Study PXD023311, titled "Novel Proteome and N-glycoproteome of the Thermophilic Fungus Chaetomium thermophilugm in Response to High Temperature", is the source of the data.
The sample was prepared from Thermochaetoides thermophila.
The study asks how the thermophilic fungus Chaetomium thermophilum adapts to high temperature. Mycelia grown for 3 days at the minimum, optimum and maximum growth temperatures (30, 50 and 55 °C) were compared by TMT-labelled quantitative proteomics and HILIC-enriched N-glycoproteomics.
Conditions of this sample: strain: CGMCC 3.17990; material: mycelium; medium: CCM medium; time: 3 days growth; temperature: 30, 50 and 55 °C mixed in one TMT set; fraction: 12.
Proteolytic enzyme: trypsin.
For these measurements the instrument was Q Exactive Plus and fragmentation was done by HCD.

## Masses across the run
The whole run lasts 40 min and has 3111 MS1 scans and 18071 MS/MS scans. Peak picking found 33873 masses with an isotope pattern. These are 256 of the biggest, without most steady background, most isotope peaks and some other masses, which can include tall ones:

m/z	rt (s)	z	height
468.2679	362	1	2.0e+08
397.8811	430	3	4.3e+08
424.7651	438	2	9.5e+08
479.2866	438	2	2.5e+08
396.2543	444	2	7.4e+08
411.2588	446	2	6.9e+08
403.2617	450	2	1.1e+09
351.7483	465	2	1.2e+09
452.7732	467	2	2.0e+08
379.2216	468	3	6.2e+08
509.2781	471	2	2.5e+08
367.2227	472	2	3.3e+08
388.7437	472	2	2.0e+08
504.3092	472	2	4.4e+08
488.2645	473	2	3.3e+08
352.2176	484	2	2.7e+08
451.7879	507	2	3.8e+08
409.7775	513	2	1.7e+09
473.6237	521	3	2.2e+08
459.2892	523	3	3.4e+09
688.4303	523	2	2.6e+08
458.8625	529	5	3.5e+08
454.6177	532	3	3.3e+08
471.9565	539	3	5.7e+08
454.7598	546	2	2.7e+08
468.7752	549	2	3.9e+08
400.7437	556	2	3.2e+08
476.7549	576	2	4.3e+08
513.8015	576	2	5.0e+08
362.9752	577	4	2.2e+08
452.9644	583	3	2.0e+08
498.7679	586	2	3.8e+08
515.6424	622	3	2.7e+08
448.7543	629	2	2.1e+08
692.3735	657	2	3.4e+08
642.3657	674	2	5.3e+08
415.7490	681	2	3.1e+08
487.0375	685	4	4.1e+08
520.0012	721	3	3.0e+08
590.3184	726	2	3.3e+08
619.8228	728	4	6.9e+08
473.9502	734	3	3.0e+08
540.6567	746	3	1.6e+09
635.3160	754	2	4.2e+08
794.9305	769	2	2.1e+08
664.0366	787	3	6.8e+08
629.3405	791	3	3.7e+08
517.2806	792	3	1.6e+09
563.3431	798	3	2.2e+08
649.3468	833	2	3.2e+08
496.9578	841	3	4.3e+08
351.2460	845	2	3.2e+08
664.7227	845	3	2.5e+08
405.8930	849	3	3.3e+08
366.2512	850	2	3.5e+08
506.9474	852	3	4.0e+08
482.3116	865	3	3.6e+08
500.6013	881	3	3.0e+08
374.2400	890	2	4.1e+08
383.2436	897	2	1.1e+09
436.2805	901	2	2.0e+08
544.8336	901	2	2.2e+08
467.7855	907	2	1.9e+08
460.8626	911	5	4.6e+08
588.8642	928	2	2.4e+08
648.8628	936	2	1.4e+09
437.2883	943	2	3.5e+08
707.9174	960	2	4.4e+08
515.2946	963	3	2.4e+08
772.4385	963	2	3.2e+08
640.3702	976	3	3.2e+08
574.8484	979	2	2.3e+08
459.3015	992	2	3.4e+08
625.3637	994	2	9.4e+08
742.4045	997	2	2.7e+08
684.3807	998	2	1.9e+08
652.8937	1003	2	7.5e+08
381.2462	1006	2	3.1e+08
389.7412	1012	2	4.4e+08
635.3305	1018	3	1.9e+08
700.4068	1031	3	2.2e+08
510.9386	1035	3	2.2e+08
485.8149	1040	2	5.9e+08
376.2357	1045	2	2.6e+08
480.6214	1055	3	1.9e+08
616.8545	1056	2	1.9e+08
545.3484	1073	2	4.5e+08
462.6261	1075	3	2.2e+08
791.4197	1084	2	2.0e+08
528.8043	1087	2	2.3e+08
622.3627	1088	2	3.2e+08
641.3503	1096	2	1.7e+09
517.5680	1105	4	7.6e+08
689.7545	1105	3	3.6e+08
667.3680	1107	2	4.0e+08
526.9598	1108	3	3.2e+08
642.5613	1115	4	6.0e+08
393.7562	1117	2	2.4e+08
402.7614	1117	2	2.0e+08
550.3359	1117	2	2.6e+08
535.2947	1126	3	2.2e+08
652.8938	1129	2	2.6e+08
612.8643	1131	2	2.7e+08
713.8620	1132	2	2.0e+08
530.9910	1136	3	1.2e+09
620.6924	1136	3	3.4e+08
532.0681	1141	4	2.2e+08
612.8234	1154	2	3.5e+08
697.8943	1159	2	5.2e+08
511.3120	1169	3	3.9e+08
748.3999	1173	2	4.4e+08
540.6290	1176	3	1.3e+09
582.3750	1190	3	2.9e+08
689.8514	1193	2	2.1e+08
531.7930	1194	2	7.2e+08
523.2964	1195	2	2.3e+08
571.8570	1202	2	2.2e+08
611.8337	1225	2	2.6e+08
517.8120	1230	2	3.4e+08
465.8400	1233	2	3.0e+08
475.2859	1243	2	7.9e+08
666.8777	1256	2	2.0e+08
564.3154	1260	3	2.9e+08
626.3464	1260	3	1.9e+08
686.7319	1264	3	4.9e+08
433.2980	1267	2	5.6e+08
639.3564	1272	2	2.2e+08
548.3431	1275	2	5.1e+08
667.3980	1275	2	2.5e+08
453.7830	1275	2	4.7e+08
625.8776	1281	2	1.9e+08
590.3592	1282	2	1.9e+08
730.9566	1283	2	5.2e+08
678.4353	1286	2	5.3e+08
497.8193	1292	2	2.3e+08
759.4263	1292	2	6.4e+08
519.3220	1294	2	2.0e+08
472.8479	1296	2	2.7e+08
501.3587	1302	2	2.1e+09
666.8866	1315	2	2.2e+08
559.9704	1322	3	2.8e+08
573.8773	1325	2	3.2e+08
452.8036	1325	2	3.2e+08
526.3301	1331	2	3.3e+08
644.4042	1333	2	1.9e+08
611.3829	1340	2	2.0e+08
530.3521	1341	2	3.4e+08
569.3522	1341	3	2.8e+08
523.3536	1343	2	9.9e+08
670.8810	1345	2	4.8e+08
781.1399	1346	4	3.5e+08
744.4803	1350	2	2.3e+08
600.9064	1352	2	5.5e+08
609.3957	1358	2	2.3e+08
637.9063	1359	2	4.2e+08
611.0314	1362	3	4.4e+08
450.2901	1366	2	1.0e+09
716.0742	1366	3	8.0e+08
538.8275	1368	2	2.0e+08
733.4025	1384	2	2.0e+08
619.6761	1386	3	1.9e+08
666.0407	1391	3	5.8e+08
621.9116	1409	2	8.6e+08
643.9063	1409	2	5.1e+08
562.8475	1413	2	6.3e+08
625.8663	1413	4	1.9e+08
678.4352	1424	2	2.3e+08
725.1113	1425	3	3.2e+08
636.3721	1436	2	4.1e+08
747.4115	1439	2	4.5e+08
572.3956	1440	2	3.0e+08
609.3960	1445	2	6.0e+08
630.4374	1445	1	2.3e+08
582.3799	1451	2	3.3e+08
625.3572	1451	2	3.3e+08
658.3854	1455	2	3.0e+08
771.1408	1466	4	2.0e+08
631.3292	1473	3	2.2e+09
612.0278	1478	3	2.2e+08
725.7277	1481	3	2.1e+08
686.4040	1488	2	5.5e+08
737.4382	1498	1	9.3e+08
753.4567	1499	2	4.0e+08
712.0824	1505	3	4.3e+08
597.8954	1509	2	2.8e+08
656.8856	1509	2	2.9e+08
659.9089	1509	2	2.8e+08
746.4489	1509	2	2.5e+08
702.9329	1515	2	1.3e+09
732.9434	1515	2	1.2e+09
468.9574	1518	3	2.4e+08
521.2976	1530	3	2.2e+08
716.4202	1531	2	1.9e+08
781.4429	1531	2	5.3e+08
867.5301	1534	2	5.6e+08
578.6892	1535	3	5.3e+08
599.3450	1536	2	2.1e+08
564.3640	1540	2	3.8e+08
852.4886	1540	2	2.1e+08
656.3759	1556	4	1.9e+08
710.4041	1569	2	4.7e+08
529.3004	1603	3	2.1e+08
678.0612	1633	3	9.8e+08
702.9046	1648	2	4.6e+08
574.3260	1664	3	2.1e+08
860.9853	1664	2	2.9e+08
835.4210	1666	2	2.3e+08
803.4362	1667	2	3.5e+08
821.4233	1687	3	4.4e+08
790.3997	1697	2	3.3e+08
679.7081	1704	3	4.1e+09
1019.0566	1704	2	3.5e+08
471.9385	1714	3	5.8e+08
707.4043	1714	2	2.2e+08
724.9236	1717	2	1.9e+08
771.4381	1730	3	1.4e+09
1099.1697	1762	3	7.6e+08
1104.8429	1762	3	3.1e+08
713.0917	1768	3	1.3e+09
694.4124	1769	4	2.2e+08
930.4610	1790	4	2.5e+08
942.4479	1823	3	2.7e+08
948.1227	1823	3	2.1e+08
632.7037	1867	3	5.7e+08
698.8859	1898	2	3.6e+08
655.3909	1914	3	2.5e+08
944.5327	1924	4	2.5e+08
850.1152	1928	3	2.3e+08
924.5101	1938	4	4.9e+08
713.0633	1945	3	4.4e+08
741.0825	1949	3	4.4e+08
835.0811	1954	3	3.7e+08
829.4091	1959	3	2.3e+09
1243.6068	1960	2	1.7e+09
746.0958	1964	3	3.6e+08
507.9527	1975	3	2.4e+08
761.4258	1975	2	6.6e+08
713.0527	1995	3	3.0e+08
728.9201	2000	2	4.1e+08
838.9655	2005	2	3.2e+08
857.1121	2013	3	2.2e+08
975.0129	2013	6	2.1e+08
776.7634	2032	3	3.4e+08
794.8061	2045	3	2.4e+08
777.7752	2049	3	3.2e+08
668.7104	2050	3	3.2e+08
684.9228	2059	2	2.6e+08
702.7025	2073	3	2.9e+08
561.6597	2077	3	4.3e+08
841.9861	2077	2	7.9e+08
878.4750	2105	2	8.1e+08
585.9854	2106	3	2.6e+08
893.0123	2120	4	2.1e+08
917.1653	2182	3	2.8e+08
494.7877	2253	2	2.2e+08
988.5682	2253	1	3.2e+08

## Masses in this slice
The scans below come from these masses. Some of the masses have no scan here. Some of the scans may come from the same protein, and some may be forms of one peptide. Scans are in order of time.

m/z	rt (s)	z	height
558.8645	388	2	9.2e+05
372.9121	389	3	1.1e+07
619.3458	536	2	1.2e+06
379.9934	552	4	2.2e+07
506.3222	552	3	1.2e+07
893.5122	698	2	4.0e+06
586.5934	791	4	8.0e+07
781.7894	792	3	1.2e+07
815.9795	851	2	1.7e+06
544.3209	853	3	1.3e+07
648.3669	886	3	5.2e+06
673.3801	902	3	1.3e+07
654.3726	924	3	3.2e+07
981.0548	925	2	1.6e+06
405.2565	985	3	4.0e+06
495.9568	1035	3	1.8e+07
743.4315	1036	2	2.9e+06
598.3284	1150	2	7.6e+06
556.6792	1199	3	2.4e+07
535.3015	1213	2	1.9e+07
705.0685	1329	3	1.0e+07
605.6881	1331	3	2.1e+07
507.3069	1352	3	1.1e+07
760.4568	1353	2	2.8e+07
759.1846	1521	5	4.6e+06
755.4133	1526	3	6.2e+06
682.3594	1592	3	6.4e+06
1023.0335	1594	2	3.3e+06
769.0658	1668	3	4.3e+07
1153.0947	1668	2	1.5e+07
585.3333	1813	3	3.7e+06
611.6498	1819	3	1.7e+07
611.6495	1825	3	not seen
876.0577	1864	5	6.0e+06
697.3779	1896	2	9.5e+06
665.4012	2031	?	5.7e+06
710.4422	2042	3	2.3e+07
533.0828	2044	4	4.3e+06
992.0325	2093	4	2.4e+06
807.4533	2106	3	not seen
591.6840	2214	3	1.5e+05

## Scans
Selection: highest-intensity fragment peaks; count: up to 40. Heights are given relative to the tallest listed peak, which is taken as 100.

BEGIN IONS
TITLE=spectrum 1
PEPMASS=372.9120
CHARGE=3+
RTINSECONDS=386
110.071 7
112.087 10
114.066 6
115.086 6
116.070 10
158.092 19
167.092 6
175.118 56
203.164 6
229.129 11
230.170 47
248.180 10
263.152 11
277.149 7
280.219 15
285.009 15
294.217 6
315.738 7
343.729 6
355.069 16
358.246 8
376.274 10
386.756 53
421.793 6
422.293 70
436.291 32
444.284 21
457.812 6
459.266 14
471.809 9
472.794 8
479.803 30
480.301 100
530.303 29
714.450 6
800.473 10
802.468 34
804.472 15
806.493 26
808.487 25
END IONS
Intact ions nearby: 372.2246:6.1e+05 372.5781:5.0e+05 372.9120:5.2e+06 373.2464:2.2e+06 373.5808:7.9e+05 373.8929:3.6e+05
Plausible peptides:
  [TMT6plex]-K[TMT6plex]AGGVAR	highly likely, 95%
Assignments: 112.087 immonium R-NH3, 158.092 y1-NH3, 175.118 y1, 229.129 y2-NH3, 230.170 whole tag, 294.217 b1++, 358.246 b3++, 386.756 b4++, 436.291 b5++, 459.266 y5, 471.809 b6++, 530.303 y6

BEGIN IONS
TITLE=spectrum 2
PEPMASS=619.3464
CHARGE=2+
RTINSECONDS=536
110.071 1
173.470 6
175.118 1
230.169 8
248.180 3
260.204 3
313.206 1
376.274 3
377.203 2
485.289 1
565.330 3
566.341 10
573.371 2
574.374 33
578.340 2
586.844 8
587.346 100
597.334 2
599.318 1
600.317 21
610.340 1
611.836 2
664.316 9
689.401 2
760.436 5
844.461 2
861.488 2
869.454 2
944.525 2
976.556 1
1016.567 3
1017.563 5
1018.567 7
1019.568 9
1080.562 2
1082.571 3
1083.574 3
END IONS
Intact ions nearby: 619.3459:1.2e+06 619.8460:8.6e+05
Plausible peptides:
  [TMT6plex]-M[Oxidation]TADPTK[TMT6plex]	almost certain, 99%
Assignments: 230.169 whole tag, 376.274 y1, 377.203 b1, 485.289 b3-CH4SO, 574.374 y3, 587.346 p-CH4SO++, 600.317 b4-CH4SO, 610.340 p-H2O++, 664.316 b4, 689.401 y4, 760.436 y5, 844.461 y6-NH3, 861.488 y6

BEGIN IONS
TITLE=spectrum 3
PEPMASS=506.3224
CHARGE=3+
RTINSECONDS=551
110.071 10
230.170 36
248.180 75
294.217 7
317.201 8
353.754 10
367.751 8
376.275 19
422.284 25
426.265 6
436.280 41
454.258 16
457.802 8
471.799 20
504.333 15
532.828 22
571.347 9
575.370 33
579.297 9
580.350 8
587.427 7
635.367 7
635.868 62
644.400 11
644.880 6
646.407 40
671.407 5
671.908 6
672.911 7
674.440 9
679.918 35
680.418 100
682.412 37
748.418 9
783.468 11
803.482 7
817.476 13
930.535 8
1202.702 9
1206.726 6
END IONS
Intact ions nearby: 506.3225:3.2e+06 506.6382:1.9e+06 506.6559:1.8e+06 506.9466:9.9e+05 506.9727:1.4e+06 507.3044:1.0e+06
Plausible peptides:
  [TMT6plex]-K[TMT6plex]FHAAQK[TMT6plex]	almost certain, 99%
Assignments: 110.071 immonium H, 230.170 whole tag, 294.217 b1++, 367.751 b2++, 376.275 y1, 436.280 b3++, 471.799 b4++, 504.333 y2, 571.347 b6++, 575.370 y3, 587.427 b1, 646.407 y4, 783.468 y5, 930.535 y6

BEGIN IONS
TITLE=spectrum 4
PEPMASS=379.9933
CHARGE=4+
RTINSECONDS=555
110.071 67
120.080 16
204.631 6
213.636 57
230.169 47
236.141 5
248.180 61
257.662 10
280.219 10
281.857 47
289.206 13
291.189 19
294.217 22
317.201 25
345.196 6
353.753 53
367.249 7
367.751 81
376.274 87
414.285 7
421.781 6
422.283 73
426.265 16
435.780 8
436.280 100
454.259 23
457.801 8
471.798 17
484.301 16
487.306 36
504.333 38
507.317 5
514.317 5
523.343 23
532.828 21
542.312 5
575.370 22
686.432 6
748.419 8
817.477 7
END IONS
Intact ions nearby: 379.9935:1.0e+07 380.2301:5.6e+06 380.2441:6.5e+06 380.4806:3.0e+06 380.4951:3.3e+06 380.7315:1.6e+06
Same neutral mass as scan 3, in a different charge state and at about the same time. Recurring here: scan 3's b1++, b2++, b3++, b4++, y1, y2 and y3.
Plausible peptides:
  [TMT6plex]-K[TMT6plex]FHAAQK[TMT6plex]	almost certain, 99%
Assignments: 110.071 immonium H, 120.080 immonium F, 230.169 whole tag, 291.189 b3+++, 294.217 b1++, 367.751 b2++, 376.274 y1, 436.280 b3++, 471.798 b4++, 487.306 y2-NH3, 504.333 y2, 507.317 b5++, 575.370 y3

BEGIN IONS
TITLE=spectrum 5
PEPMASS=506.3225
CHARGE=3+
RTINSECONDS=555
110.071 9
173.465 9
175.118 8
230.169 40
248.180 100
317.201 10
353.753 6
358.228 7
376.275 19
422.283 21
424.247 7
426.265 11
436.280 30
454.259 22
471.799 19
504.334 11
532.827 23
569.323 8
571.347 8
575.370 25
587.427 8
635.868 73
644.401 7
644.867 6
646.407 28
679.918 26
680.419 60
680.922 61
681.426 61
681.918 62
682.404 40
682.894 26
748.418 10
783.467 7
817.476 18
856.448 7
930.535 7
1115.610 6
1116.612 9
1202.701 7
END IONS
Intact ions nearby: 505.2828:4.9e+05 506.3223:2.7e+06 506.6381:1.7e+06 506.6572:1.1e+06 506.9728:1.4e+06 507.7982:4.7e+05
The same precursor as scan 3 and at about the same time. Recurring here: scan 3's b4++, b6++, y1, y2, y3, y4, y5 and y6.
Plausible peptides:
  [TMT6plex]-K[TMT6plex]FHAAQK[TMT6plex]	almost certain, 99%
Assignments: 110.071 immonium H, 230.169 whole tag, 376.275 y1, 436.280 b3++, 471.799 b4++, 504.334 y2, 571.347 b6++, 575.370 y3, 587.427 b1, 646.407 y4, 783.467 y5, 930.535 y6

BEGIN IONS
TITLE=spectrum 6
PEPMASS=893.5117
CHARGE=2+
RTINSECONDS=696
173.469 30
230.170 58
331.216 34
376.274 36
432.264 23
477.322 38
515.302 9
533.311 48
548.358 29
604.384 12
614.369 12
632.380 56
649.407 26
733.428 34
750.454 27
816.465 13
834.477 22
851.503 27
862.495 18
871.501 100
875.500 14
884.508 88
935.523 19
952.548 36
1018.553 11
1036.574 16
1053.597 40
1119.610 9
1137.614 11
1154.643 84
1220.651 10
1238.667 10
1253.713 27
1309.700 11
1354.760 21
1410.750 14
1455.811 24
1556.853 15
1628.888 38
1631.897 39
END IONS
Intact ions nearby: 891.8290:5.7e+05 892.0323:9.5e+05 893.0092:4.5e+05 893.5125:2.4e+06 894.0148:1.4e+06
Plausible peptides:
  [TMT6plex]-TTTVTTTTTTATK[TMT6plex]	almost certain, 99%
Assignments: 230.170 whole tag, 331.216 b1, 376.274 y1, 432.264 b2, 477.322 y2, 515.302 b3-H2O, 533.311 b3, 548.358 y3, 604.384 a4, 614.369 b4-H2O, 632.380 b4, 649.407 y4, 733.428 b5, 750.454 y5, 816.465 b6-H2O, 834.477 b6, 851.503 y6, 884.508 p-H2O++, 935.523 b7, 952.548 y7, 1018.553 b8-H2O, 1036.574 b8, 1053.597 y8, 1119.610 b9-H2O, 1137.614 b9, 1154.643 y9, 1220.651 b10-H2O, 1238.667 b10, 1253.713 y10, 1309.700 b11, 1354.760 y11, 1410.750 b12, 1455.811 y12

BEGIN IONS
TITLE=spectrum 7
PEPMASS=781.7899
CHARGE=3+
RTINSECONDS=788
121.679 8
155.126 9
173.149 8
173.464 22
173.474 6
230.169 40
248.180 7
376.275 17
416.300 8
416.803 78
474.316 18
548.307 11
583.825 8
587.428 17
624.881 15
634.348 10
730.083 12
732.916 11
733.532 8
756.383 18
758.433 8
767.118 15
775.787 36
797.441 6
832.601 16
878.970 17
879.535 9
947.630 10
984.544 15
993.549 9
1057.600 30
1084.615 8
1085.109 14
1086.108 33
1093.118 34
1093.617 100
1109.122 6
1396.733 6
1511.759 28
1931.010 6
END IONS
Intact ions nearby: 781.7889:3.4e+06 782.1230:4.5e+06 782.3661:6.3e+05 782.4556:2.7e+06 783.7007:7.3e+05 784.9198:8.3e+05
Plausible peptides:
  [TMT6plex]-K[TMT6plex]YESEATEDVK[TMT6plex]K[TMT6plex]	almost certain, 99%
Assignments: 230.169 whole tag, 376.275 y1, 416.803 y3++, 474.316 y4++, 548.307 b5++, 583.825 b6++, 587.428 b1, 624.881 y7++, 634.348 b7++, 732.916 y9++, 733.532 y2, 756.383 b9++, 775.787 p-H2O+++, 797.441 y10++, 832.601 y3, 878.970 y11++, 879.535 b3, 947.630 y4, 984.544 b11++, 1396.733 b8, 1511.759 b9

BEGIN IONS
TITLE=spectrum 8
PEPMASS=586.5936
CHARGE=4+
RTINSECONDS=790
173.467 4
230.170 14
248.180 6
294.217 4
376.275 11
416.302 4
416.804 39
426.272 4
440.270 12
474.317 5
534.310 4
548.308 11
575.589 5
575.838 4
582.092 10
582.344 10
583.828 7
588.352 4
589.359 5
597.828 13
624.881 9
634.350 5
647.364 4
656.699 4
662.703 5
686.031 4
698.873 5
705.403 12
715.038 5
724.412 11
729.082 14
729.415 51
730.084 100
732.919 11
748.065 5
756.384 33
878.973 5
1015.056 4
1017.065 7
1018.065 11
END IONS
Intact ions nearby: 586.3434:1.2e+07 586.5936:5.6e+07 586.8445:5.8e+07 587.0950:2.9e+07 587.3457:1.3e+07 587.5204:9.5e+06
Same neutral mass as scan 7, at another charge and at about the same time. Shared peaks include that scan's b7++, b9++, y1, y3++, y4++, y7++, y9++ and y11++.
Plausible peptides:
  [TMT6plex]-K[TMT6plex]YESEATEDVK[TMT6plex]K[TMT6plex]	almost certain, 99%
Assignments: 230.170 whole tag, 294.217 b1++, 376.275 y1, 416.804 y3++, 440.270 b3++, 474.317 y4++, 548.308 b5++, 582.092 p-H2O++++, 582.344 p-NH3++++, 583.828 b6++, 589.359 y6++, 624.881 y7++, 634.350 b7++, 656.699 b11+++, 698.873 b8++, 724.412 y9-NH3++, 732.919 y9++, 756.384 b9++, 878.973 y11++

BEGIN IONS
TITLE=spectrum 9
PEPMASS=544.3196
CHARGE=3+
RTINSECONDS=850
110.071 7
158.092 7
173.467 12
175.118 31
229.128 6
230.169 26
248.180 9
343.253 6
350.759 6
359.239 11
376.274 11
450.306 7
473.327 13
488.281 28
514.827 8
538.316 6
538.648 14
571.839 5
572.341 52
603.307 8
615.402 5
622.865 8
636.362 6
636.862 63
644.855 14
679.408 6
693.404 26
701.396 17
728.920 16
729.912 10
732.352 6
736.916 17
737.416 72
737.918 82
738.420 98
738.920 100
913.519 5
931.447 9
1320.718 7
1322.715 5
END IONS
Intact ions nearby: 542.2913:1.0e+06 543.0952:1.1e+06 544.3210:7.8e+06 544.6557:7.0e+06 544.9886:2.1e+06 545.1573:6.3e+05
Plausible peptides:
  [TMT6plex]-LK[TMT6plex]AQEDELAR	almost certain, 99%
Assignments: 158.092 y1-NH3, 175.118 y1, 229.128 y2-NH3, 230.169 whole tag, 343.253 b1, 350.759 b2++, 359.239 y3, 450.306 b4++, 488.281 y4, 514.827 b5++, 538.316 p-H2O+++, 538.648 p-NH3+++, 572.341 b6++, 603.307 y5, 636.862 b7++, 644.855 y9++, 693.404 b8++, 728.920 b9++, 732.352 y6, 931.447 y8

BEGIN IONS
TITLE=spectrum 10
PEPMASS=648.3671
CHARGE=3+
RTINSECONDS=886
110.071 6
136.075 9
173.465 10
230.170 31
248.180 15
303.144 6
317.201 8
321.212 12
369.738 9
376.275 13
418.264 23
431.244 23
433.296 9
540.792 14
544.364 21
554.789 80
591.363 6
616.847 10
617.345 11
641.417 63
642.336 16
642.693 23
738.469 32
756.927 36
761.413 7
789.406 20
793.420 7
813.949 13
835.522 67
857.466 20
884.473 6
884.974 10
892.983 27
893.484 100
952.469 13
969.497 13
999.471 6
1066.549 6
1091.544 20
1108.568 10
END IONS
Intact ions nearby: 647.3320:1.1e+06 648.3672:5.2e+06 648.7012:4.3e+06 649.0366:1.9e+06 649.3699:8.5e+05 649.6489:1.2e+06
Plausible peptides:
  [TMT6plex]-SNPNFYRPPPPAK[TMT6plex]	almost certain, 99%
Assignments: 136.075 immonium Y, 230.170 whole tag, 317.201 b1, 321.212 y4++, 369.738 y5++, 376.275 y1, 418.264 y6++, 431.244 b2, 544.364 y3, 554.789 b7++, 641.417 y4, 642.336 b4, 642.693 p-NH3+++, 738.469 y5, 756.927 y11++, 761.413 a5, 789.406 b5, 813.949 y12++, 835.522 y6, 952.469 b6, 1091.544 b7-NH3, 1108.568 b7

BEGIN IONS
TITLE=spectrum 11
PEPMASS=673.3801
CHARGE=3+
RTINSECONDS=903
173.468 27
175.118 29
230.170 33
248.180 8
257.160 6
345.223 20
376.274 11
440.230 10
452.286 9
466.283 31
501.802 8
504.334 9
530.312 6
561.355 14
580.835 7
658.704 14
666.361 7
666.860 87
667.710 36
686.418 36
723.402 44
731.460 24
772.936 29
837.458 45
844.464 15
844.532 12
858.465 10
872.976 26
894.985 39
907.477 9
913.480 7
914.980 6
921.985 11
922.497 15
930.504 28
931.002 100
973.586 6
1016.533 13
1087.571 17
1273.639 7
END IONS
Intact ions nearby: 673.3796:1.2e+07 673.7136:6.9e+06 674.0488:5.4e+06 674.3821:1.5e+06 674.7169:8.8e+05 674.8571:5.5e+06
Plausible peptides:
  [TMT6plex]-TK[TMT6plex]GE[Carbamidomethyl]AGTGDIVEAVR	highly likely, 85%
Assignments: 175.118 y1, 230.170 whole tag, 257.160 y2-NH3, 345.223 y3, 466.283 b4++, 501.802 b5++, 530.312 b6++, 580.835 b7++, 666.860 b9++, 667.710 p-NH3+++, 686.418 y6, 723.402 b10++, 772.936 b11++, 837.458 b12++, 844.464 y14++, 858.465 y8, 872.976 b13++, 1016.533 y10, 1087.571 y11, 1273.639 y12

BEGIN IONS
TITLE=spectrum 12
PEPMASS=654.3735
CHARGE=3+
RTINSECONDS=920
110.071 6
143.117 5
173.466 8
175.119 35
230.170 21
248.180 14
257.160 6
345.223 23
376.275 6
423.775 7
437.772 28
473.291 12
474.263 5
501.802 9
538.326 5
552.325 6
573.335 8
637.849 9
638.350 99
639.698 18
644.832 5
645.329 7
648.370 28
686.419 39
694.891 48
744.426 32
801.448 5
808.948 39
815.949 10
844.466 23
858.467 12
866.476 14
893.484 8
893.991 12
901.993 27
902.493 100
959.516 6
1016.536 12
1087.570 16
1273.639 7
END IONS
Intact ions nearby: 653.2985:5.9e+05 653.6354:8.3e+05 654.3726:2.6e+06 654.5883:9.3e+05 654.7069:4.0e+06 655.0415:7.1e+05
Against scan 11, the neutral mass is about 57.02 Da lighter. The peaks in common include scan 11's y1, y3, y6, y8, y10 and y11. Moved by the same mass, divided by the ion's charge: that scan's b4++ to 437.772, b5++ to 473.291, b6++ to 501.802, b7++ to 552.325, b9++ to 638.350.
Plausible peptides:
  [TMT6plex]-TK[TMT6plex]GEAGTGDIVEAVR	almost certain, 99%
Assignments: 175.119 y1, 230.170 whole tag, 257.160 y2-NH3, 345.223 y3, 437.772 b4++, 473.291 b5++, 474.263 y4, 501.802 b6++, 552.325 b7++, 573.335 y5, 638.350 b9++, 648.370 p-H2O+++, 686.419 y6, 694.891 b10++, 744.426 b11++, 801.448 y7, 808.948 b12++, 815.949 y14++, 844.466 b13++, 858.467 y8, 893.991 b14++, 959.516 y9, 1016.536 y10, 1087.570 y11, 1273.639 y13

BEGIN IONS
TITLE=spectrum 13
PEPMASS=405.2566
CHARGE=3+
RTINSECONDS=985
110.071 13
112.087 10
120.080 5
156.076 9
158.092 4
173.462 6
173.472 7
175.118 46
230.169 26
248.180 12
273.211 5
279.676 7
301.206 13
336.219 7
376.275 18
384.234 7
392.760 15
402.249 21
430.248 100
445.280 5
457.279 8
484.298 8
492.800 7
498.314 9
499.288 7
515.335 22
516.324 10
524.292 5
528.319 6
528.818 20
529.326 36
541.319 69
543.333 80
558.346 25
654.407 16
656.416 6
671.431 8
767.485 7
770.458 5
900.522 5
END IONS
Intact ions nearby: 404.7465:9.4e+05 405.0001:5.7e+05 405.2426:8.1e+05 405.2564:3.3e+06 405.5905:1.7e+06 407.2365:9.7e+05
Plausible peptides:
  [TMT6plex]-AELIGGLRR	almost certain, 99%
Assignments: 112.087 immonium R-NH3, 158.092 y1-NH3, 175.118 y1, 230.169 whole tag, 273.211 a1, 279.676 y5++, 301.206 b1, 336.219 y6++, 384.234 int(GGLR), 392.760 y7++, 402.249 a2, 430.248 b2, 457.279 y8++, 484.298 y4-NH3, 515.335 a3, 541.319 y5-NH3, 543.333 b3, 558.346 y5, 654.407 y6-NH3, 656.416 b4, 671.431 y6, 767.485 y7-NH3, 770.458 b6

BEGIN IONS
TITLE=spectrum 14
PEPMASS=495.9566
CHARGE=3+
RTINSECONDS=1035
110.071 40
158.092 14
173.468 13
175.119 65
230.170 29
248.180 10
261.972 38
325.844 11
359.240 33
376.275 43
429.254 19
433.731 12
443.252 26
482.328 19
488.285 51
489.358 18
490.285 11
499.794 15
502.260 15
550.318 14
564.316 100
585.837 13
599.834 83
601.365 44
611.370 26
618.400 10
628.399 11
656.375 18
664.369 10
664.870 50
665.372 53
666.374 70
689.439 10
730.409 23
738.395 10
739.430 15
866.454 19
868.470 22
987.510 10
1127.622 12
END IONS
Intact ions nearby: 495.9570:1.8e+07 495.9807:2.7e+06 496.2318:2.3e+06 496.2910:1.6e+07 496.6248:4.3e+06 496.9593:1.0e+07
Plausible peptides:
  [TMT6plex]-LREQEIEALR	almost certain, 99%
Assignments: 158.092 y1-NH3, 175.119 y1, 230.170 whole tag, 359.240 y3, 443.252 b5++, 482.328 b2-NH3, 488.285 y4, 490.285 p-NH3+++, 499.794 b6++, 564.316 b7++, 599.834 b8++, 601.365 y5, 611.370 b3-NH3, 628.399 b3, 656.375 b9++, 730.409 y6, 739.430 b4-NH3, 868.470 b5-NH3, 987.510 y8, 1127.622 b7

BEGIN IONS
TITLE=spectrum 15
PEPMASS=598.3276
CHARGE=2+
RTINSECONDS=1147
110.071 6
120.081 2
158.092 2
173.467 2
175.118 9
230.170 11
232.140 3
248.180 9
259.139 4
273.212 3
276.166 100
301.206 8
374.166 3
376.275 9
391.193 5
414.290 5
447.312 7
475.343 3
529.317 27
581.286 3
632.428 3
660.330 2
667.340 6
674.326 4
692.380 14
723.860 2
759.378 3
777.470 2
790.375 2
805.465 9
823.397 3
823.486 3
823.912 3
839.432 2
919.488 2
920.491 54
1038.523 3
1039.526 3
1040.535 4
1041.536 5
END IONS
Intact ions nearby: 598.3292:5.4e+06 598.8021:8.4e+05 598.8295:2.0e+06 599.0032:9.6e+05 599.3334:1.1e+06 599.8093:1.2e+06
Plausible peptides:
  [TMT6plex]-AIDYLN[Deamidated]TR	almost certain, 99%
Assignments: 158.092 y1-NH3, 175.118 y1, 230.170 whole tag, 259.139 y2-NH3, 273.212 a1, 276.166 y2, 301.206 b1, 374.166 y3-NH3, 391.193 y3, 414.290 b2, 529.317 b3, 667.340 y5, 692.380 b4, 777.470 a5, 805.465 b5, 920.491 b6

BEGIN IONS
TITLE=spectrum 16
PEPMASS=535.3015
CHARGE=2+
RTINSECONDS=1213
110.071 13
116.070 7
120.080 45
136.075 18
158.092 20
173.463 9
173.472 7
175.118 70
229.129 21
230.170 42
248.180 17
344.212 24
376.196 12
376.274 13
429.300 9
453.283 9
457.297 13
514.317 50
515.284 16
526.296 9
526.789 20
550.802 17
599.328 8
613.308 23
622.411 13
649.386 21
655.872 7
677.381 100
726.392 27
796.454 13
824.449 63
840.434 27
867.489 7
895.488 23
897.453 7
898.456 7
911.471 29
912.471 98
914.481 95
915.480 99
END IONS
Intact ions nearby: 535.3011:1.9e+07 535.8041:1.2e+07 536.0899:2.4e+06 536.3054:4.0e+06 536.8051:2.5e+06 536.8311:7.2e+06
Plausible peptides:
  [TMT6plex]-NLGYFAR	almost certain, 99%
Assignments: 120.080 immonium F, 136.075 immonium Y, 158.092 y1-NH3, 175.118 y1, 229.129 y2-NH3, 230.170 whole tag, 344.212 b1, 376.196 y3-NH3, 429.300 a2, 457.297 b2, 514.317 b3, 526.296 p-H2O++, 526.789 p-NH3++, 613.308 y5, 649.386 a4, 677.381 b4, 726.392 y6, 796.454 a5, 824.449 b5, 867.489 a6, 895.488 b6

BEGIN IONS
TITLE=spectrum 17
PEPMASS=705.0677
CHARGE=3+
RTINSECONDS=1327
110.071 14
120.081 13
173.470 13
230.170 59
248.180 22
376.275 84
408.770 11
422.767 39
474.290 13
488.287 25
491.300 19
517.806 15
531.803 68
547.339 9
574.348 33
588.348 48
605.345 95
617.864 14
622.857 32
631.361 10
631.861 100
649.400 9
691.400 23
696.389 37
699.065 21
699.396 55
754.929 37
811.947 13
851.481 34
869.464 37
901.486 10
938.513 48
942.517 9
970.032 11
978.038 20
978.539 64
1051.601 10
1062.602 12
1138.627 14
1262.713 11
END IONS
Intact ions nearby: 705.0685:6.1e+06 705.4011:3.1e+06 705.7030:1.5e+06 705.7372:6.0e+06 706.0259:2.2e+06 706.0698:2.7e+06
Plausible peptides:
  [TMT6plex]-K[TMT6plex]QEMSLSFVNDK[TMT6plex]	almost certain, 99%
Assignments: 120.081 immonium F, 230.170 whole tag, 376.275 y1, 422.767 b3++, 488.287 b4++, 491.300 y2, 531.803 b5++, 588.348 b6++, 605.345 y3, 622.857 b7-H2O++, 631.861 b7++, 696.389 b8-H2O++, 699.065 p-H2O+++, 699.396 p-NH3+++, 754.929 b9++, 811.947 b10++, 851.481 y5, 869.464 b11++, 938.513 y6, 1051.601 y7, 1062.602 b5, 1138.627 y8, 1262.713 b7

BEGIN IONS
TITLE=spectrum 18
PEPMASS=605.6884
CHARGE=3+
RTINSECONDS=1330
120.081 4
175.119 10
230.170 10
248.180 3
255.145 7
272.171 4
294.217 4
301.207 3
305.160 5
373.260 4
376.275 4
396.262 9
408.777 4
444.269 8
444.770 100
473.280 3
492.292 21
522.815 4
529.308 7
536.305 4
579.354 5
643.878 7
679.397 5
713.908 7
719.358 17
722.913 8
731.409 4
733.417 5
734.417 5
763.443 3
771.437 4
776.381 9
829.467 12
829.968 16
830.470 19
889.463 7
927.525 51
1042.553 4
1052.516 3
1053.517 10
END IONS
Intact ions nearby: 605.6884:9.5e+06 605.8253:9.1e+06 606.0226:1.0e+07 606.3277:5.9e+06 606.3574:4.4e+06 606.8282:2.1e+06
Plausible peptides:
  [TMT6plex]-K[TMT6plex]WN[Deamidated]GVLEASVPR	almost certain, 99%
Assignments: 175.119 y1, 230.170 whole tag, 255.145 y2-NH3, 272.171 y2, 294.217 b1++, 444.770 b3++, 473.280 b4++, 522.815 b5++, 529.308 y5, 579.354 b6++, 643.878 b7++, 679.397 b8++, 713.908 b9-H2O++, 722.913 b9++, 763.443 b10-H2O++, 771.437 y7, 927.525 y9, 1042.553 y10

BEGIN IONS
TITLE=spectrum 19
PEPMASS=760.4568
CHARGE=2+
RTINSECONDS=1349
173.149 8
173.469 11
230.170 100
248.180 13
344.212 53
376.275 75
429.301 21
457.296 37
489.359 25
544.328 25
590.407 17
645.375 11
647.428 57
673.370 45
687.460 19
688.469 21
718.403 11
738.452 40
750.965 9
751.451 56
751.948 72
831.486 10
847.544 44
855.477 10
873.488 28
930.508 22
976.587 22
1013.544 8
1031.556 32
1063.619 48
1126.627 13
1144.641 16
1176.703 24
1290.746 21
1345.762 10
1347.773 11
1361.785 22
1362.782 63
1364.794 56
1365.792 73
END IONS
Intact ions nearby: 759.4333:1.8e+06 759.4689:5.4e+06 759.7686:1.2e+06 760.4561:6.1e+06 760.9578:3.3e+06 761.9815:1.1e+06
Plausible peptides:
  [TMT6plex]-NLSESLGTIK[TMT6plex]	almost certain, 99%
Assignments: 230.170 whole tag, 344.212 b1, 376.275 y1, 429.301 a2, 457.296 b2, 489.359 y2, 544.328 b3, 590.407 y3, 645.375 a4, 647.428 y4, 673.370 b4, 751.451 p-H2O++, 751.948 p-NH3++, 847.544 y6, 855.477 b6-H2O, 873.488 b6, 930.508 b7, 976.587 y7, 1013.544 b8-H2O, 1031.556 b8, 1063.619 y8, 1126.627 b9-H2O, 1144.641 b9, 1176.703 y9

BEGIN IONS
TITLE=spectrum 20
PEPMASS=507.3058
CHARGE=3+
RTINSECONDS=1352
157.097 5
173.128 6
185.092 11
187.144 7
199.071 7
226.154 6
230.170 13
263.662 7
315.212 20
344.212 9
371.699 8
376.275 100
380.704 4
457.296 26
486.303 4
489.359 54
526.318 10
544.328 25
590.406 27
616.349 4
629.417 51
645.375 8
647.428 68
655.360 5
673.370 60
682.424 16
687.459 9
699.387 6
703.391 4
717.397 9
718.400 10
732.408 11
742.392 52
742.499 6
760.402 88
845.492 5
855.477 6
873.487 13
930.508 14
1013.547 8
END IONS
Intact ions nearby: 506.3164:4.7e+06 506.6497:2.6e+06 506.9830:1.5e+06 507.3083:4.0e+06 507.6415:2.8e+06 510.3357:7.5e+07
Same neutral mass as scan 19, at another charge and at about the same time. The peaks in common include scan 19's b3, b4, b6, b7, y1, y2, y3 and y4.
Plausible peptides:
  [TMT6plex]-NLSESLGTIK[TMT6plex]	almost certain, 99%
Assignments: 230.170 whole tag, 315.212 y4-H2O++, 344.212 b1, 376.275 y1, 457.296 b2, 489.359 y2, 526.318 b3-H2O, 544.328 b3, 590.406 y3, 629.417 y4-H2O, 645.375 a4, 647.428 y4, 655.360 b4-H2O, 673.370 b4, 732.408 a5, 742.392 b5-H2O, 742.499 y5-H2O, 760.402 b5, 845.492 a6, 855.477 b6-H2O, 873.487 b6, 930.508 b7, 1013.547 b8-H2O

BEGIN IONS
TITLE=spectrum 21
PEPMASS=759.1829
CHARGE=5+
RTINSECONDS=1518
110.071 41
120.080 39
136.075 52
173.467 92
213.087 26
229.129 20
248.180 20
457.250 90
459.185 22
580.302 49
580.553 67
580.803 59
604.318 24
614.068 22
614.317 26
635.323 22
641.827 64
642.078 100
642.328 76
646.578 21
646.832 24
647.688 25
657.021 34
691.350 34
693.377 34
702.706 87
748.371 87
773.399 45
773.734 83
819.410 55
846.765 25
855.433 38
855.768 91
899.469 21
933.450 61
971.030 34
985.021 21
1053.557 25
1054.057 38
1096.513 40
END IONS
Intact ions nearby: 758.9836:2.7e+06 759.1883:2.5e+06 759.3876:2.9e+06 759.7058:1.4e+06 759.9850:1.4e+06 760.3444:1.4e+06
Plausible peptides:
  [TMT6plex]-NMLIRPPREELENFHPDYTIYNAGSFPANR at M+1	highly likely, 90%
Assignments: 110.071 immonium H, 120.080 immonium F, 136.075 immonium Y, 213.087 int(PD), 229.129 y4++, 457.250 y4, 604.318 y5, 657.021 b14+++, 691.350 y6, 702.706 b15+++, 748.371 y7, 773.399 b17+++, 773.734 b17+++ 13C, 819.410 y8, 933.450 y9, 985.021 b14++, 1053.557 b15++, 1054.057 b15++ 13C, 1096.513 y10

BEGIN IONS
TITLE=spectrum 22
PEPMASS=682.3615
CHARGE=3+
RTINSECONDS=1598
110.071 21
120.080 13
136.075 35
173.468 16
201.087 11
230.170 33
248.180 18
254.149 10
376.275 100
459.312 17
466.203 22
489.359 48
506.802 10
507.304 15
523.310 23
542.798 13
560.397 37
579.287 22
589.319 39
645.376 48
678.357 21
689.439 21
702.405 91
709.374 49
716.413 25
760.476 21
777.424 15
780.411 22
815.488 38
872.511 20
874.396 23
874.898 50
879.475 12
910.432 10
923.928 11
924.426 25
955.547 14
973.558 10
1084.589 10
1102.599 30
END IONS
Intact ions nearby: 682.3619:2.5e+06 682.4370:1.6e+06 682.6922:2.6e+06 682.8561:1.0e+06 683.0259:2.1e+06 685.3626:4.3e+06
Plausible peptides:
  [TMT6plex]-EMVILGTEYAGEM[Oxidation]K[TMT6plex]	almost certain, 99%
Assignments: 136.075 immonium Y, 230.170 whole tag, 376.275 y1, 459.312 y2-CH4SO, 523.310 y2, 589.319 b3, 645.376 y4-CH4SO, 702.405 b4, 709.374 y4, 716.413 y5-CH4SO, 780.411 y5, 815.488 b5, 872.511 b6, 879.475 y6-CH4SO, 955.547 b7-H2O, 973.558 b7, 1084.589 b8-H2O, 1102.599 b8

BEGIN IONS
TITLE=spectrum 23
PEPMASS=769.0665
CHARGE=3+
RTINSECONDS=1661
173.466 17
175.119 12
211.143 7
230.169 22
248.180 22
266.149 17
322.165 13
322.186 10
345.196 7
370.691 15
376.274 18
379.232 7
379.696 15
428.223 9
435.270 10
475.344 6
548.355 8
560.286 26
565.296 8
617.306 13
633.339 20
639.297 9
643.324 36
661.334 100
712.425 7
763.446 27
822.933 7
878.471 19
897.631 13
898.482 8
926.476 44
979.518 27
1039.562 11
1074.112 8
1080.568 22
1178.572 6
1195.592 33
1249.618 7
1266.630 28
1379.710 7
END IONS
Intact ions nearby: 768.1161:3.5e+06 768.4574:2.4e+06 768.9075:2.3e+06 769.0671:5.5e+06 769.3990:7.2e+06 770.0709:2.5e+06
Plausible peptides:
  [TMT6plex]-DTNTPPALADTTDNTLLFR	almost certain, 99%
Assignments: 175.119 y1, 230.169 whole tag, 266.149 int(PPA), 322.186 y2, 345.196 b1, 379.232 int(PPAL), 435.270 y3, 548.355 y4, 560.286 b3, 565.296 int(PPALAD), 633.339 a4, 643.324 b4-H2O, 661.334 b4, 763.446 y6, 822.933 y15++, 878.471 y7, 898.482 a7, 926.476 b7, 979.518 y8, 1039.562 b8, 1080.568 y9, 1178.572 y10-NH3, 1195.592 y10, 1266.630 y11, 1379.710 y12

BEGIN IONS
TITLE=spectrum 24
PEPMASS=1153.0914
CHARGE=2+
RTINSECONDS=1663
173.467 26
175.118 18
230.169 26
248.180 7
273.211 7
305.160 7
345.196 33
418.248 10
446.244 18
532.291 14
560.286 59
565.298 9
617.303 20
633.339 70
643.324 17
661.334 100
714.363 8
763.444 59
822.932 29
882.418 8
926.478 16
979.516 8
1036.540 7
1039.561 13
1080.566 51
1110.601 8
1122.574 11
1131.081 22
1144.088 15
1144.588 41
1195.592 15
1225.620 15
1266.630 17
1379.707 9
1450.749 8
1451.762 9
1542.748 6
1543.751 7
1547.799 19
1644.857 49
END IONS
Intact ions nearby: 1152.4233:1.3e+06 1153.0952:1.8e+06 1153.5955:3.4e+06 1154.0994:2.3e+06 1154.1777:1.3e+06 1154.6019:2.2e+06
Same neutral mass as scan 23, at another charge and at about the same time. The peaks in common include that scan's y1, y6, y8, y9, y10, y11, y12 and y15++.
Plausible peptides:
  [TMT6plex]-DTNTPPALADTTDNTLLFR	almost certain, 99%
Assignments: 175.118 y1, 230.169 whole tag, 305.160 y2-NH3, 345.196 b1, 418.248 a2, 446.244 b2, 532.291 a3, 560.286 b3, 565.298 int(PPALAD), 633.339 a4, 643.324 b4-H2O, 661.334 b4, 763.444 y6, 822.932 y15++, 926.478 b7, 979.516 y8, 1039.561 b8, 1080.566 y9, 1110.601 b9, 1144.088 p-H2O++, 1144.588 p-NH3++, 1195.592 y10, 1225.620 b10, 1266.630 y11, 1379.707 y12, 1450.749 y13, 1451.762 y13 13C, 1542.748 b13, 1543.751 b13 13C, 1547.799 y14, 1644.857 y15

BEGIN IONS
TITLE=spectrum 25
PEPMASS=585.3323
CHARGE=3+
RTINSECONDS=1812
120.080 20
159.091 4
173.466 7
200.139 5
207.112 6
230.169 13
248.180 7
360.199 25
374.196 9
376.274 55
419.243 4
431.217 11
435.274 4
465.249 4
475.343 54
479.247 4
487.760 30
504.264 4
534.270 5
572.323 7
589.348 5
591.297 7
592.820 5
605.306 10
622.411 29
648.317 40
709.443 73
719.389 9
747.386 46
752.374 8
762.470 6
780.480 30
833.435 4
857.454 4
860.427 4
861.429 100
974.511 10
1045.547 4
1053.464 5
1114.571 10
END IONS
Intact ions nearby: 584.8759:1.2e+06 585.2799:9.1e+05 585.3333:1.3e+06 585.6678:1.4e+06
Plausible peptides:
  [TMT6plex]-Q[Ammonia-loss]YSGVNLASFVK[TMT6plex]	more likely than not, 75%
Assignments: 120.080 immonium F, 230.169 whole tag, 376.274 y1, 475.343 y2, 504.264 b2, 591.297 b3, 622.411 y3, 648.317 b4, 709.443 y4, 719.389 a5, 747.386 b5, 762.470 y5-H2O, 780.480 y5, 833.435 a6, 861.429 b6, 974.511 b7, 1045.547 b8, 1114.571 b9-H2O

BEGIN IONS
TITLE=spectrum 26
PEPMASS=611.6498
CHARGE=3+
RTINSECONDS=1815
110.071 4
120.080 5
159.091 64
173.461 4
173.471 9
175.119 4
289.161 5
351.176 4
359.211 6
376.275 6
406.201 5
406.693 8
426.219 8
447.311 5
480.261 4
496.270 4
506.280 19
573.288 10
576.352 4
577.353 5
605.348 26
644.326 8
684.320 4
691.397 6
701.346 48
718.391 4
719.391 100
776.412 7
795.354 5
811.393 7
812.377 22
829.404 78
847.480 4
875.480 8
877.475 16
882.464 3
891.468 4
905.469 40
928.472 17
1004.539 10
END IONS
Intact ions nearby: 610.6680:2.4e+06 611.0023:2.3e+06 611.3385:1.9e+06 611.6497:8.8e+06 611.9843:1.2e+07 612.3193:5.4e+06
Plausible peptides:
  [TMT6plex]-EFVNWVQGAFHNR	almost certain, 99%
Assignments: 110.071 immonium H, 120.080 immonium F, 159.091 immonium W, 175.119 y1, 289.161 y2, 351.176 y6++, 359.211 b1, 406.693 y7-NH3++, 426.219 y3, 506.280 b2, 573.288 y4, 577.353 a3, 605.348 b3, 644.326 y5, 684.320 y6-NH3, 691.397 a4, 701.346 y6, 719.391 b4, 812.377 y7-NH3, 829.404 y7, 877.475 a5, 905.469 b5, 928.472 y8, 1004.539 b6

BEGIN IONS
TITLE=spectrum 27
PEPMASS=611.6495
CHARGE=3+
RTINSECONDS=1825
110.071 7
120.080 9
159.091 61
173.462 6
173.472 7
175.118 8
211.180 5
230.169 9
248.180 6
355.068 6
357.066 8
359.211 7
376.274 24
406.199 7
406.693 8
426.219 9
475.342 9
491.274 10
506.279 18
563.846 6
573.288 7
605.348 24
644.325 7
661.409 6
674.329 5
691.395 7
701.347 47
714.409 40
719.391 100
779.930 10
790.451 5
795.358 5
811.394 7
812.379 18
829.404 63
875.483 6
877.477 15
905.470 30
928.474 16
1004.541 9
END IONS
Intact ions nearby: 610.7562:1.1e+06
The same precursor as scan 26 and at about the same time. Recurring here: that scan's b6, y1, y3, y4, y5, y6, y7 and y8.
Plausible peptides:
  [TMT6plex]-EFVNWVQGAFHNR	almost certain, 99%
Assignments: 110.071 immonium H, 120.080 immonium F, 159.091 immonium W, 175.118 y1, 230.169 whole tag, 359.211 b1, 406.693 y7-NH3++, 426.219 y3, 506.279 b2, 573.288 y4, 605.348 b3, 644.325 y5, 691.395 a4, 701.347 y6, 719.391 b4, 812.379 y7-NH3, 829.404 y7, 877.477 a5, 905.470 b5, 928.474 y8, 1004.541 b6

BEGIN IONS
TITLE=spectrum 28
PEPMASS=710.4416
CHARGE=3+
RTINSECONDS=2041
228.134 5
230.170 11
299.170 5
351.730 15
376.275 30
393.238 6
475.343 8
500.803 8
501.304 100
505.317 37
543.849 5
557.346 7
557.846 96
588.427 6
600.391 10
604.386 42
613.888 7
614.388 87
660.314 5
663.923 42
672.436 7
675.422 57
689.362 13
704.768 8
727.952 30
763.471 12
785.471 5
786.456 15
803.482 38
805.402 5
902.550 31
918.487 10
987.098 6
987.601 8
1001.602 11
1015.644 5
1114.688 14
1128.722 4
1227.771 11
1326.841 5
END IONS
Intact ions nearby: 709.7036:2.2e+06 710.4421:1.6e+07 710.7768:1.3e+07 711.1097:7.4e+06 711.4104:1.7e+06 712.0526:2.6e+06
Plausible peptides:
  [TMT6plex]-K[TMT6plex]DIADLIVQAVEK[TMT6plex]	almost certain, 99%
Assignments: 228.134 int(VQ), 230.170 whole tag, 299.170 int(VQA), 351.730 b2++, 376.275 y1, 393.238 y5-H2O++, 501.304 b5++, 505.317 y2, 557.846 b6++, 604.386 y3, 614.388 b7++, 663.923 b8++, 675.422 y4, 704.768 p-NH3+++, 727.952 b9++, 763.471 b10++, 785.471 y5-H2O, 786.456 y5-NH3, 803.482 y5, 902.550 y6, 1001.602 b5, 1114.688 b6, 1128.722 y8, 1227.771 b7, 1326.841 b8

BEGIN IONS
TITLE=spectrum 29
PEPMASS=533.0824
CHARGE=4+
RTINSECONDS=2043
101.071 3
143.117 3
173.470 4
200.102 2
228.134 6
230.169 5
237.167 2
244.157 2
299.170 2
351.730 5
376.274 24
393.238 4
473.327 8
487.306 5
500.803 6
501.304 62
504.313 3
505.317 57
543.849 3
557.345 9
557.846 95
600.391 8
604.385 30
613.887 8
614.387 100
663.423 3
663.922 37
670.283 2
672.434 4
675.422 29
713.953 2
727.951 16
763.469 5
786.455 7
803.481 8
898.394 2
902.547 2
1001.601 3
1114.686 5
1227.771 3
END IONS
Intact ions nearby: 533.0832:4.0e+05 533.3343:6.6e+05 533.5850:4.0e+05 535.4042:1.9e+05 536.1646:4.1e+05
The same neutral mass as scan 28, in a different charge state and at about the same time. The peaks in common include scan 28's b9++, b10++, y1, y2, y3, y4, y5 and y6.
Plausible peptides:
  [TMT6plex]-K[TMT6plex]DIADLIVQAVEK[TMT6plex]	almost certain, 99%
Assignments: 101.071 immonium Q, 200.102 int(QA), 228.134 int(VQ), 230.169 whole tag, 244.157 y2-H2O++, 299.170 int(VQA), 351.730 b2++, 376.274 y1, 393.238 y5-H2O++, 487.306 y2-H2O, 501.304 b5++, 505.317 y2, 557.846 b6++, 604.385 y3, 614.387 b7++, 663.922 b8++, 675.422 y4, 727.951 b9++, 763.469 b10++, 786.455 y5-NH3, 803.481 y5, 902.547 y6, 1001.601 b5, 1114.686 b6, 1227.771 b7

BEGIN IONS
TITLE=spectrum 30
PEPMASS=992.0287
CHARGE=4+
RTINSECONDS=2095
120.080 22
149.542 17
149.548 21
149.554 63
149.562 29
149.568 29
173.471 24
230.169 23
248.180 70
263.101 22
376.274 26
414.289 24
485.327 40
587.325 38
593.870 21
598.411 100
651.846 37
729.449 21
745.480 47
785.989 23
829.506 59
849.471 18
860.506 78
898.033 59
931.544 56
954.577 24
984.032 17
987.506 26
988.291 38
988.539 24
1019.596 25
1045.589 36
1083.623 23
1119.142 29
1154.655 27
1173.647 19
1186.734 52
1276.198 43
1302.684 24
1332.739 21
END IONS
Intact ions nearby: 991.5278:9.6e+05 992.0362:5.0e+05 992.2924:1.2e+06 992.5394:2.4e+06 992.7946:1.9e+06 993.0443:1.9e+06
Plausible peptides: none found

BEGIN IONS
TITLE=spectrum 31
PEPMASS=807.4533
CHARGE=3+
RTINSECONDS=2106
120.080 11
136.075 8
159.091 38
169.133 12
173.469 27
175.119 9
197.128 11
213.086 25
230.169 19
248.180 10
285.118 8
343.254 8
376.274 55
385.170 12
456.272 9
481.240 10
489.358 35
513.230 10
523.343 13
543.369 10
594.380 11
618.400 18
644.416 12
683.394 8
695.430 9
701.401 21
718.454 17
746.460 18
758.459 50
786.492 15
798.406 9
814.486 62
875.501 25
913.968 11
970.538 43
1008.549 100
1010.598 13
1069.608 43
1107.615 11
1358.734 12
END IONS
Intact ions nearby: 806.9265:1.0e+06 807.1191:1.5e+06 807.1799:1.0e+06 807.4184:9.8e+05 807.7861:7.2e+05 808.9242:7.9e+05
Plausible peptides:
  [TMT6plex]-LSSPSLPVSNTVPLAEYLFR at M+1	highly likely, 90%
Assignments: 120.080 immonium F, 136.075 immonium Y, 175.119 y1, 230.169 whole tag, 343.254 b1, 683.394 b5-H2O, 701.401 b5, 786.492 a6, 798.406 y6, 814.486 b6, 1008.549 y8, 1010.598 b8, 1107.615 y9

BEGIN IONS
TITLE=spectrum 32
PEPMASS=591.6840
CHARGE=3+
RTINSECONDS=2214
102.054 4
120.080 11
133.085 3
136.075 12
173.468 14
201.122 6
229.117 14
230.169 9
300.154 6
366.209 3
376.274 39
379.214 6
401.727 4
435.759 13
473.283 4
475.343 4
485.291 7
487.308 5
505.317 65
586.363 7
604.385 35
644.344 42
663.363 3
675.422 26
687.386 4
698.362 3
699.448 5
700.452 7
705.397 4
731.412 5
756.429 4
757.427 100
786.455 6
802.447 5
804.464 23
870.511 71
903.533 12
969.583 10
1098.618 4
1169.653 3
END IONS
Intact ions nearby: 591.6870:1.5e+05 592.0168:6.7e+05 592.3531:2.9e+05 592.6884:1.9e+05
Compared with scan 29, this peptide measures about 356.27 Da lighter. The peaks in common include that scan's y1, y2, y3 and y4.
Plausible peptides:
  [TMT6plex]-DIADLIVQ[Deamidated]AVEK[TMT6plex]	almost certain, 99%
Assignments: 102.054 immonium E, 201.122 int(DL-CO), 229.117 int(DL), 230.169 whole tag, 300.154 int(IAD), 376.274 y1, 487.308 y2-H2O, 505.317 y2, 604.385 y3, 644.344 b4, 675.422 y4, 757.427 b5, 786.455 y5-H2O, 804.464 y5, 870.511 b6, 903.533 y6, 969.583 b7, 1098.618 b8, 1169.653 b9

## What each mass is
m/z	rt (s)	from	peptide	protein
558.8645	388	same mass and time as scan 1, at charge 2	[TMT6plex]-K[TMT6plex]AGGVAR	pyridoxal 5'-phosphate synthase (glutamine hydrolyzing) (G0S7V9)
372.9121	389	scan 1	[TMT6plex]-K[TMT6plex]AGGVAR	pyridoxal 5'-phosphate synthase (glutamine hydrolyzing) (G0S7V9)
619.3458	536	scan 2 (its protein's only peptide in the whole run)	[TMT6plex]-M[Oxidation]TADPTK[TMT6plex]	Cellular morphogenesis protein (G0RZM5) (rests on one peptide)
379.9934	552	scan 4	[TMT6plex]-K[TMT6plex]FHAAQK[TMT6plex]	Histidine biosynthesis trifunctional protein (G0SF38)
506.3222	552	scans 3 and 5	[TMT6plex]-K[TMT6plex]FHAAQK[TMT6plex]	Histidine biosynthesis trifunctional protein (G0SF38)
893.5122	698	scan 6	[TMT6plex]-TTTVTTTTTTATK[TMT6plex]	Actin cytoskeleton-regulatory complex protein PAN1 (G0S4R3)
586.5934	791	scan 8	[TMT6plex]-K[TMT6plex]YESEATEDVK[TMT6plex]K[TMT6plex]	Phosphoenolpyruvate carboxykinase (ATP) (G0S935)
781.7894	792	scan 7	[TMT6plex]-K[TMT6plex]YESEATEDVK[TMT6plex]K[TMT6plex]	Phosphoenolpyruvate carboxykinase (ATP) (G0S935)
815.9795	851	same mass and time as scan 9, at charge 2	[TMT6plex]-LK[TMT6plex]AQEDELAR	Actin cytoskeleton-regulatory complex protein PAN1 (G0S4R3)
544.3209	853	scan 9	[TMT6plex]-LK[TMT6plex]AQEDELAR	Actin cytoskeleton-regulatory complex protein PAN1 (G0S4R3)
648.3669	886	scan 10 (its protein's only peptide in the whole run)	[TMT6plex]-SNPNFYRPPPPAK[TMT6plex]	Cyclin dependent-like protein (G0RZD3) (rests on one peptide)
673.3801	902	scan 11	[TMT6plex]-TK[TMT6plex]GE[Carbamidomethyl]AGTGDIVEAVR	pyridoxal 5'-phosphate synthase (glutamine hydrolyzing) (G0S7V9)
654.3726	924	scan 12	[TMT6plex]-TK[TMT6plex]GEAGTGDIVEAVR	pyridoxal 5'-phosphate synthase (glutamine hydrolyzing) (G0S7V9)
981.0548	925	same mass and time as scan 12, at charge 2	[TMT6plex]-TK[TMT6plex]GEAGTGDIVEAVR	pyridoxal 5'-phosphate synthase (glutamine hydrolyzing) (G0S7V9)
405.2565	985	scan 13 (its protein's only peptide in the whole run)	[TMT6plex]-AELIGGLRR	pyridoxal 5'-phosphate synthase (G0S578) (rests on one peptide)
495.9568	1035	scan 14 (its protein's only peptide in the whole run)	[TMT6plex]-LREQEIEALR	MICOS complex subunit mic19 (G0S140) (rests on one peptide)
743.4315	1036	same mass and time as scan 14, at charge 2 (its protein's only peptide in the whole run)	[TMT6plex]-LREQEIEALR	MICOS complex subunit mic19 (G0S140) (rests on one peptide)
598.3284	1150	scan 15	[TMT6plex]-AIDYLN[Deamidated]TR	Phosphoenolpyruvate carboxykinase (ATP) (G0S935)
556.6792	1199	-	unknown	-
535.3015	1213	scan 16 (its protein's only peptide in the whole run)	[TMT6plex]-NLGYFAR	AMP-dependent synthetase/ligase domain-containing protein (G0S7R4) (rests on one peptide)
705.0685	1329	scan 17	[TMT6plex]-K[TMT6plex]QEMSLSFVNDK[TMT6plex]	G domain-containing protein (G0SFR6)
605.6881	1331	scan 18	[TMT6plex]-K[TMT6plex]WN[Deamidated]GVLEASVPR	G domain-containing protein (G0SFR6)
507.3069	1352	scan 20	[TMT6plex]-NLSESLGTIK[TMT6plex]	Actin cytoskeleton-regulatory complex protein PAN1 (G0S4R3)
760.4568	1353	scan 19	[TMT6plex]-NLSESLGTIK[TMT6plex]	Actin cytoskeleton-regulatory complex protein PAN1 (G0S4R3)
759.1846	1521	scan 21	[TMT6plex]-NMLIRPPREELENFHPDYTIYNAGSFPANR at M+1	Phosphoenolpyruvate carboxykinase (ATP) (G0S935)
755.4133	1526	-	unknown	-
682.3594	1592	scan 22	[TMT6plex]-EMVILGTEYAGEM[Oxidation]K[TMT6plex]	Phosphoenolpyruvate carboxykinase (ATP) (G0S935)
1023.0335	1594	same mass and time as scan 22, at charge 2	[TMT6plex]-EMVILGTEYAGEM[Oxidation]K[TMT6plex]	Phosphoenolpyruvate carboxykinase (ATP) (G0S935)
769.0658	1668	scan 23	[TMT6plex]-DTNTPPALADTTDNTLLFR	G domain-containing protein (G0SFR6)
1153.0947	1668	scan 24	[TMT6plex]-DTNTPPALADTTDNTLLFR	G domain-containing protein (G0SFR6)
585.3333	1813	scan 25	[TMT6plex]-Q[Ammonia-loss]YSGVNLASFVK[TMT6plex] (uncertain)	Histidine biosynthesis trifunctional protein (G0SF38), if the peptide is right
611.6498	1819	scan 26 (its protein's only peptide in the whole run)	[TMT6plex]-EFVNWVQGAFHNR	Putative RNA-binding protein (G0S271) (rests on one peptide)
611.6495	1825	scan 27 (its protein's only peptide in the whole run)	[TMT6plex]-EFVNWVQGAFHNR	Putative RNA-binding protein (G0S271) (rests on one peptide)
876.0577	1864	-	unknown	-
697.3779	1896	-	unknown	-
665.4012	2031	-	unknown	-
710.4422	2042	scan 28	[TMT6plex]-K[TMT6plex]DIADLIVQAVEK[TMT6plex]	G domain-containing protein (G0SFR6)
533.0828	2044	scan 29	[TMT6plex]-K[TMT6plex]DIADLIVQAVEK[TMT6plex]	G domain-containing protein (G0SFR6)
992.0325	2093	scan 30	unknown	-
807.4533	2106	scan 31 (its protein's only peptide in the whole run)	[TMT6plex]-LSSPSLPVSNTVPLAEYLFR at M+1	Delta(24)-sterol reductase (G0S8W5) (rests on one peptide)
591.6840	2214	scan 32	[TMT6plex]-DIADLIVQ[Deamidated]AVEK[TMT6plex]	G domain-containing protein (G0SFR6)

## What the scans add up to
- Scans 1, 11 and 12: 2 peptides of pyridoxal 5'-phosphate synthase (glutamine hydrolyzing) (CTHT_0037170, G0S7V9, Chaetomium thermophilum). These scans cover residues 64-70 and 158-172 of its 312 residues.
- Scans 6, 9, 19 and 20: 3 peptides of Actin cytoskeleton-regulatory complex protein PAN1 (CTHT_0023240, G0S4R3, Chaetomium thermophilum). These scans cover residues 149-161, 525-534 and 1070-1079 of its 1466 residues.
- Scans 7, 8, 15, 21 and 22: 4 peptides of Phosphoenolpyruvate carboxykinase (ATP) (CTHT_0044390, G0S935, Chaetomium thermophilum). These scans cover residues 156-163, 198-227, 246-259 and 578-589 of its 594 residues.
- Scans 17, 18, 23, 24, 28, 29 and 32: 5 peptides of G domain-containing protein (CTHT_0071850, G0SFR6, Chaetomium thermophilum). These scans cover residues 201-212, 304-322, 448-460 and 493-504 of its 521 residues.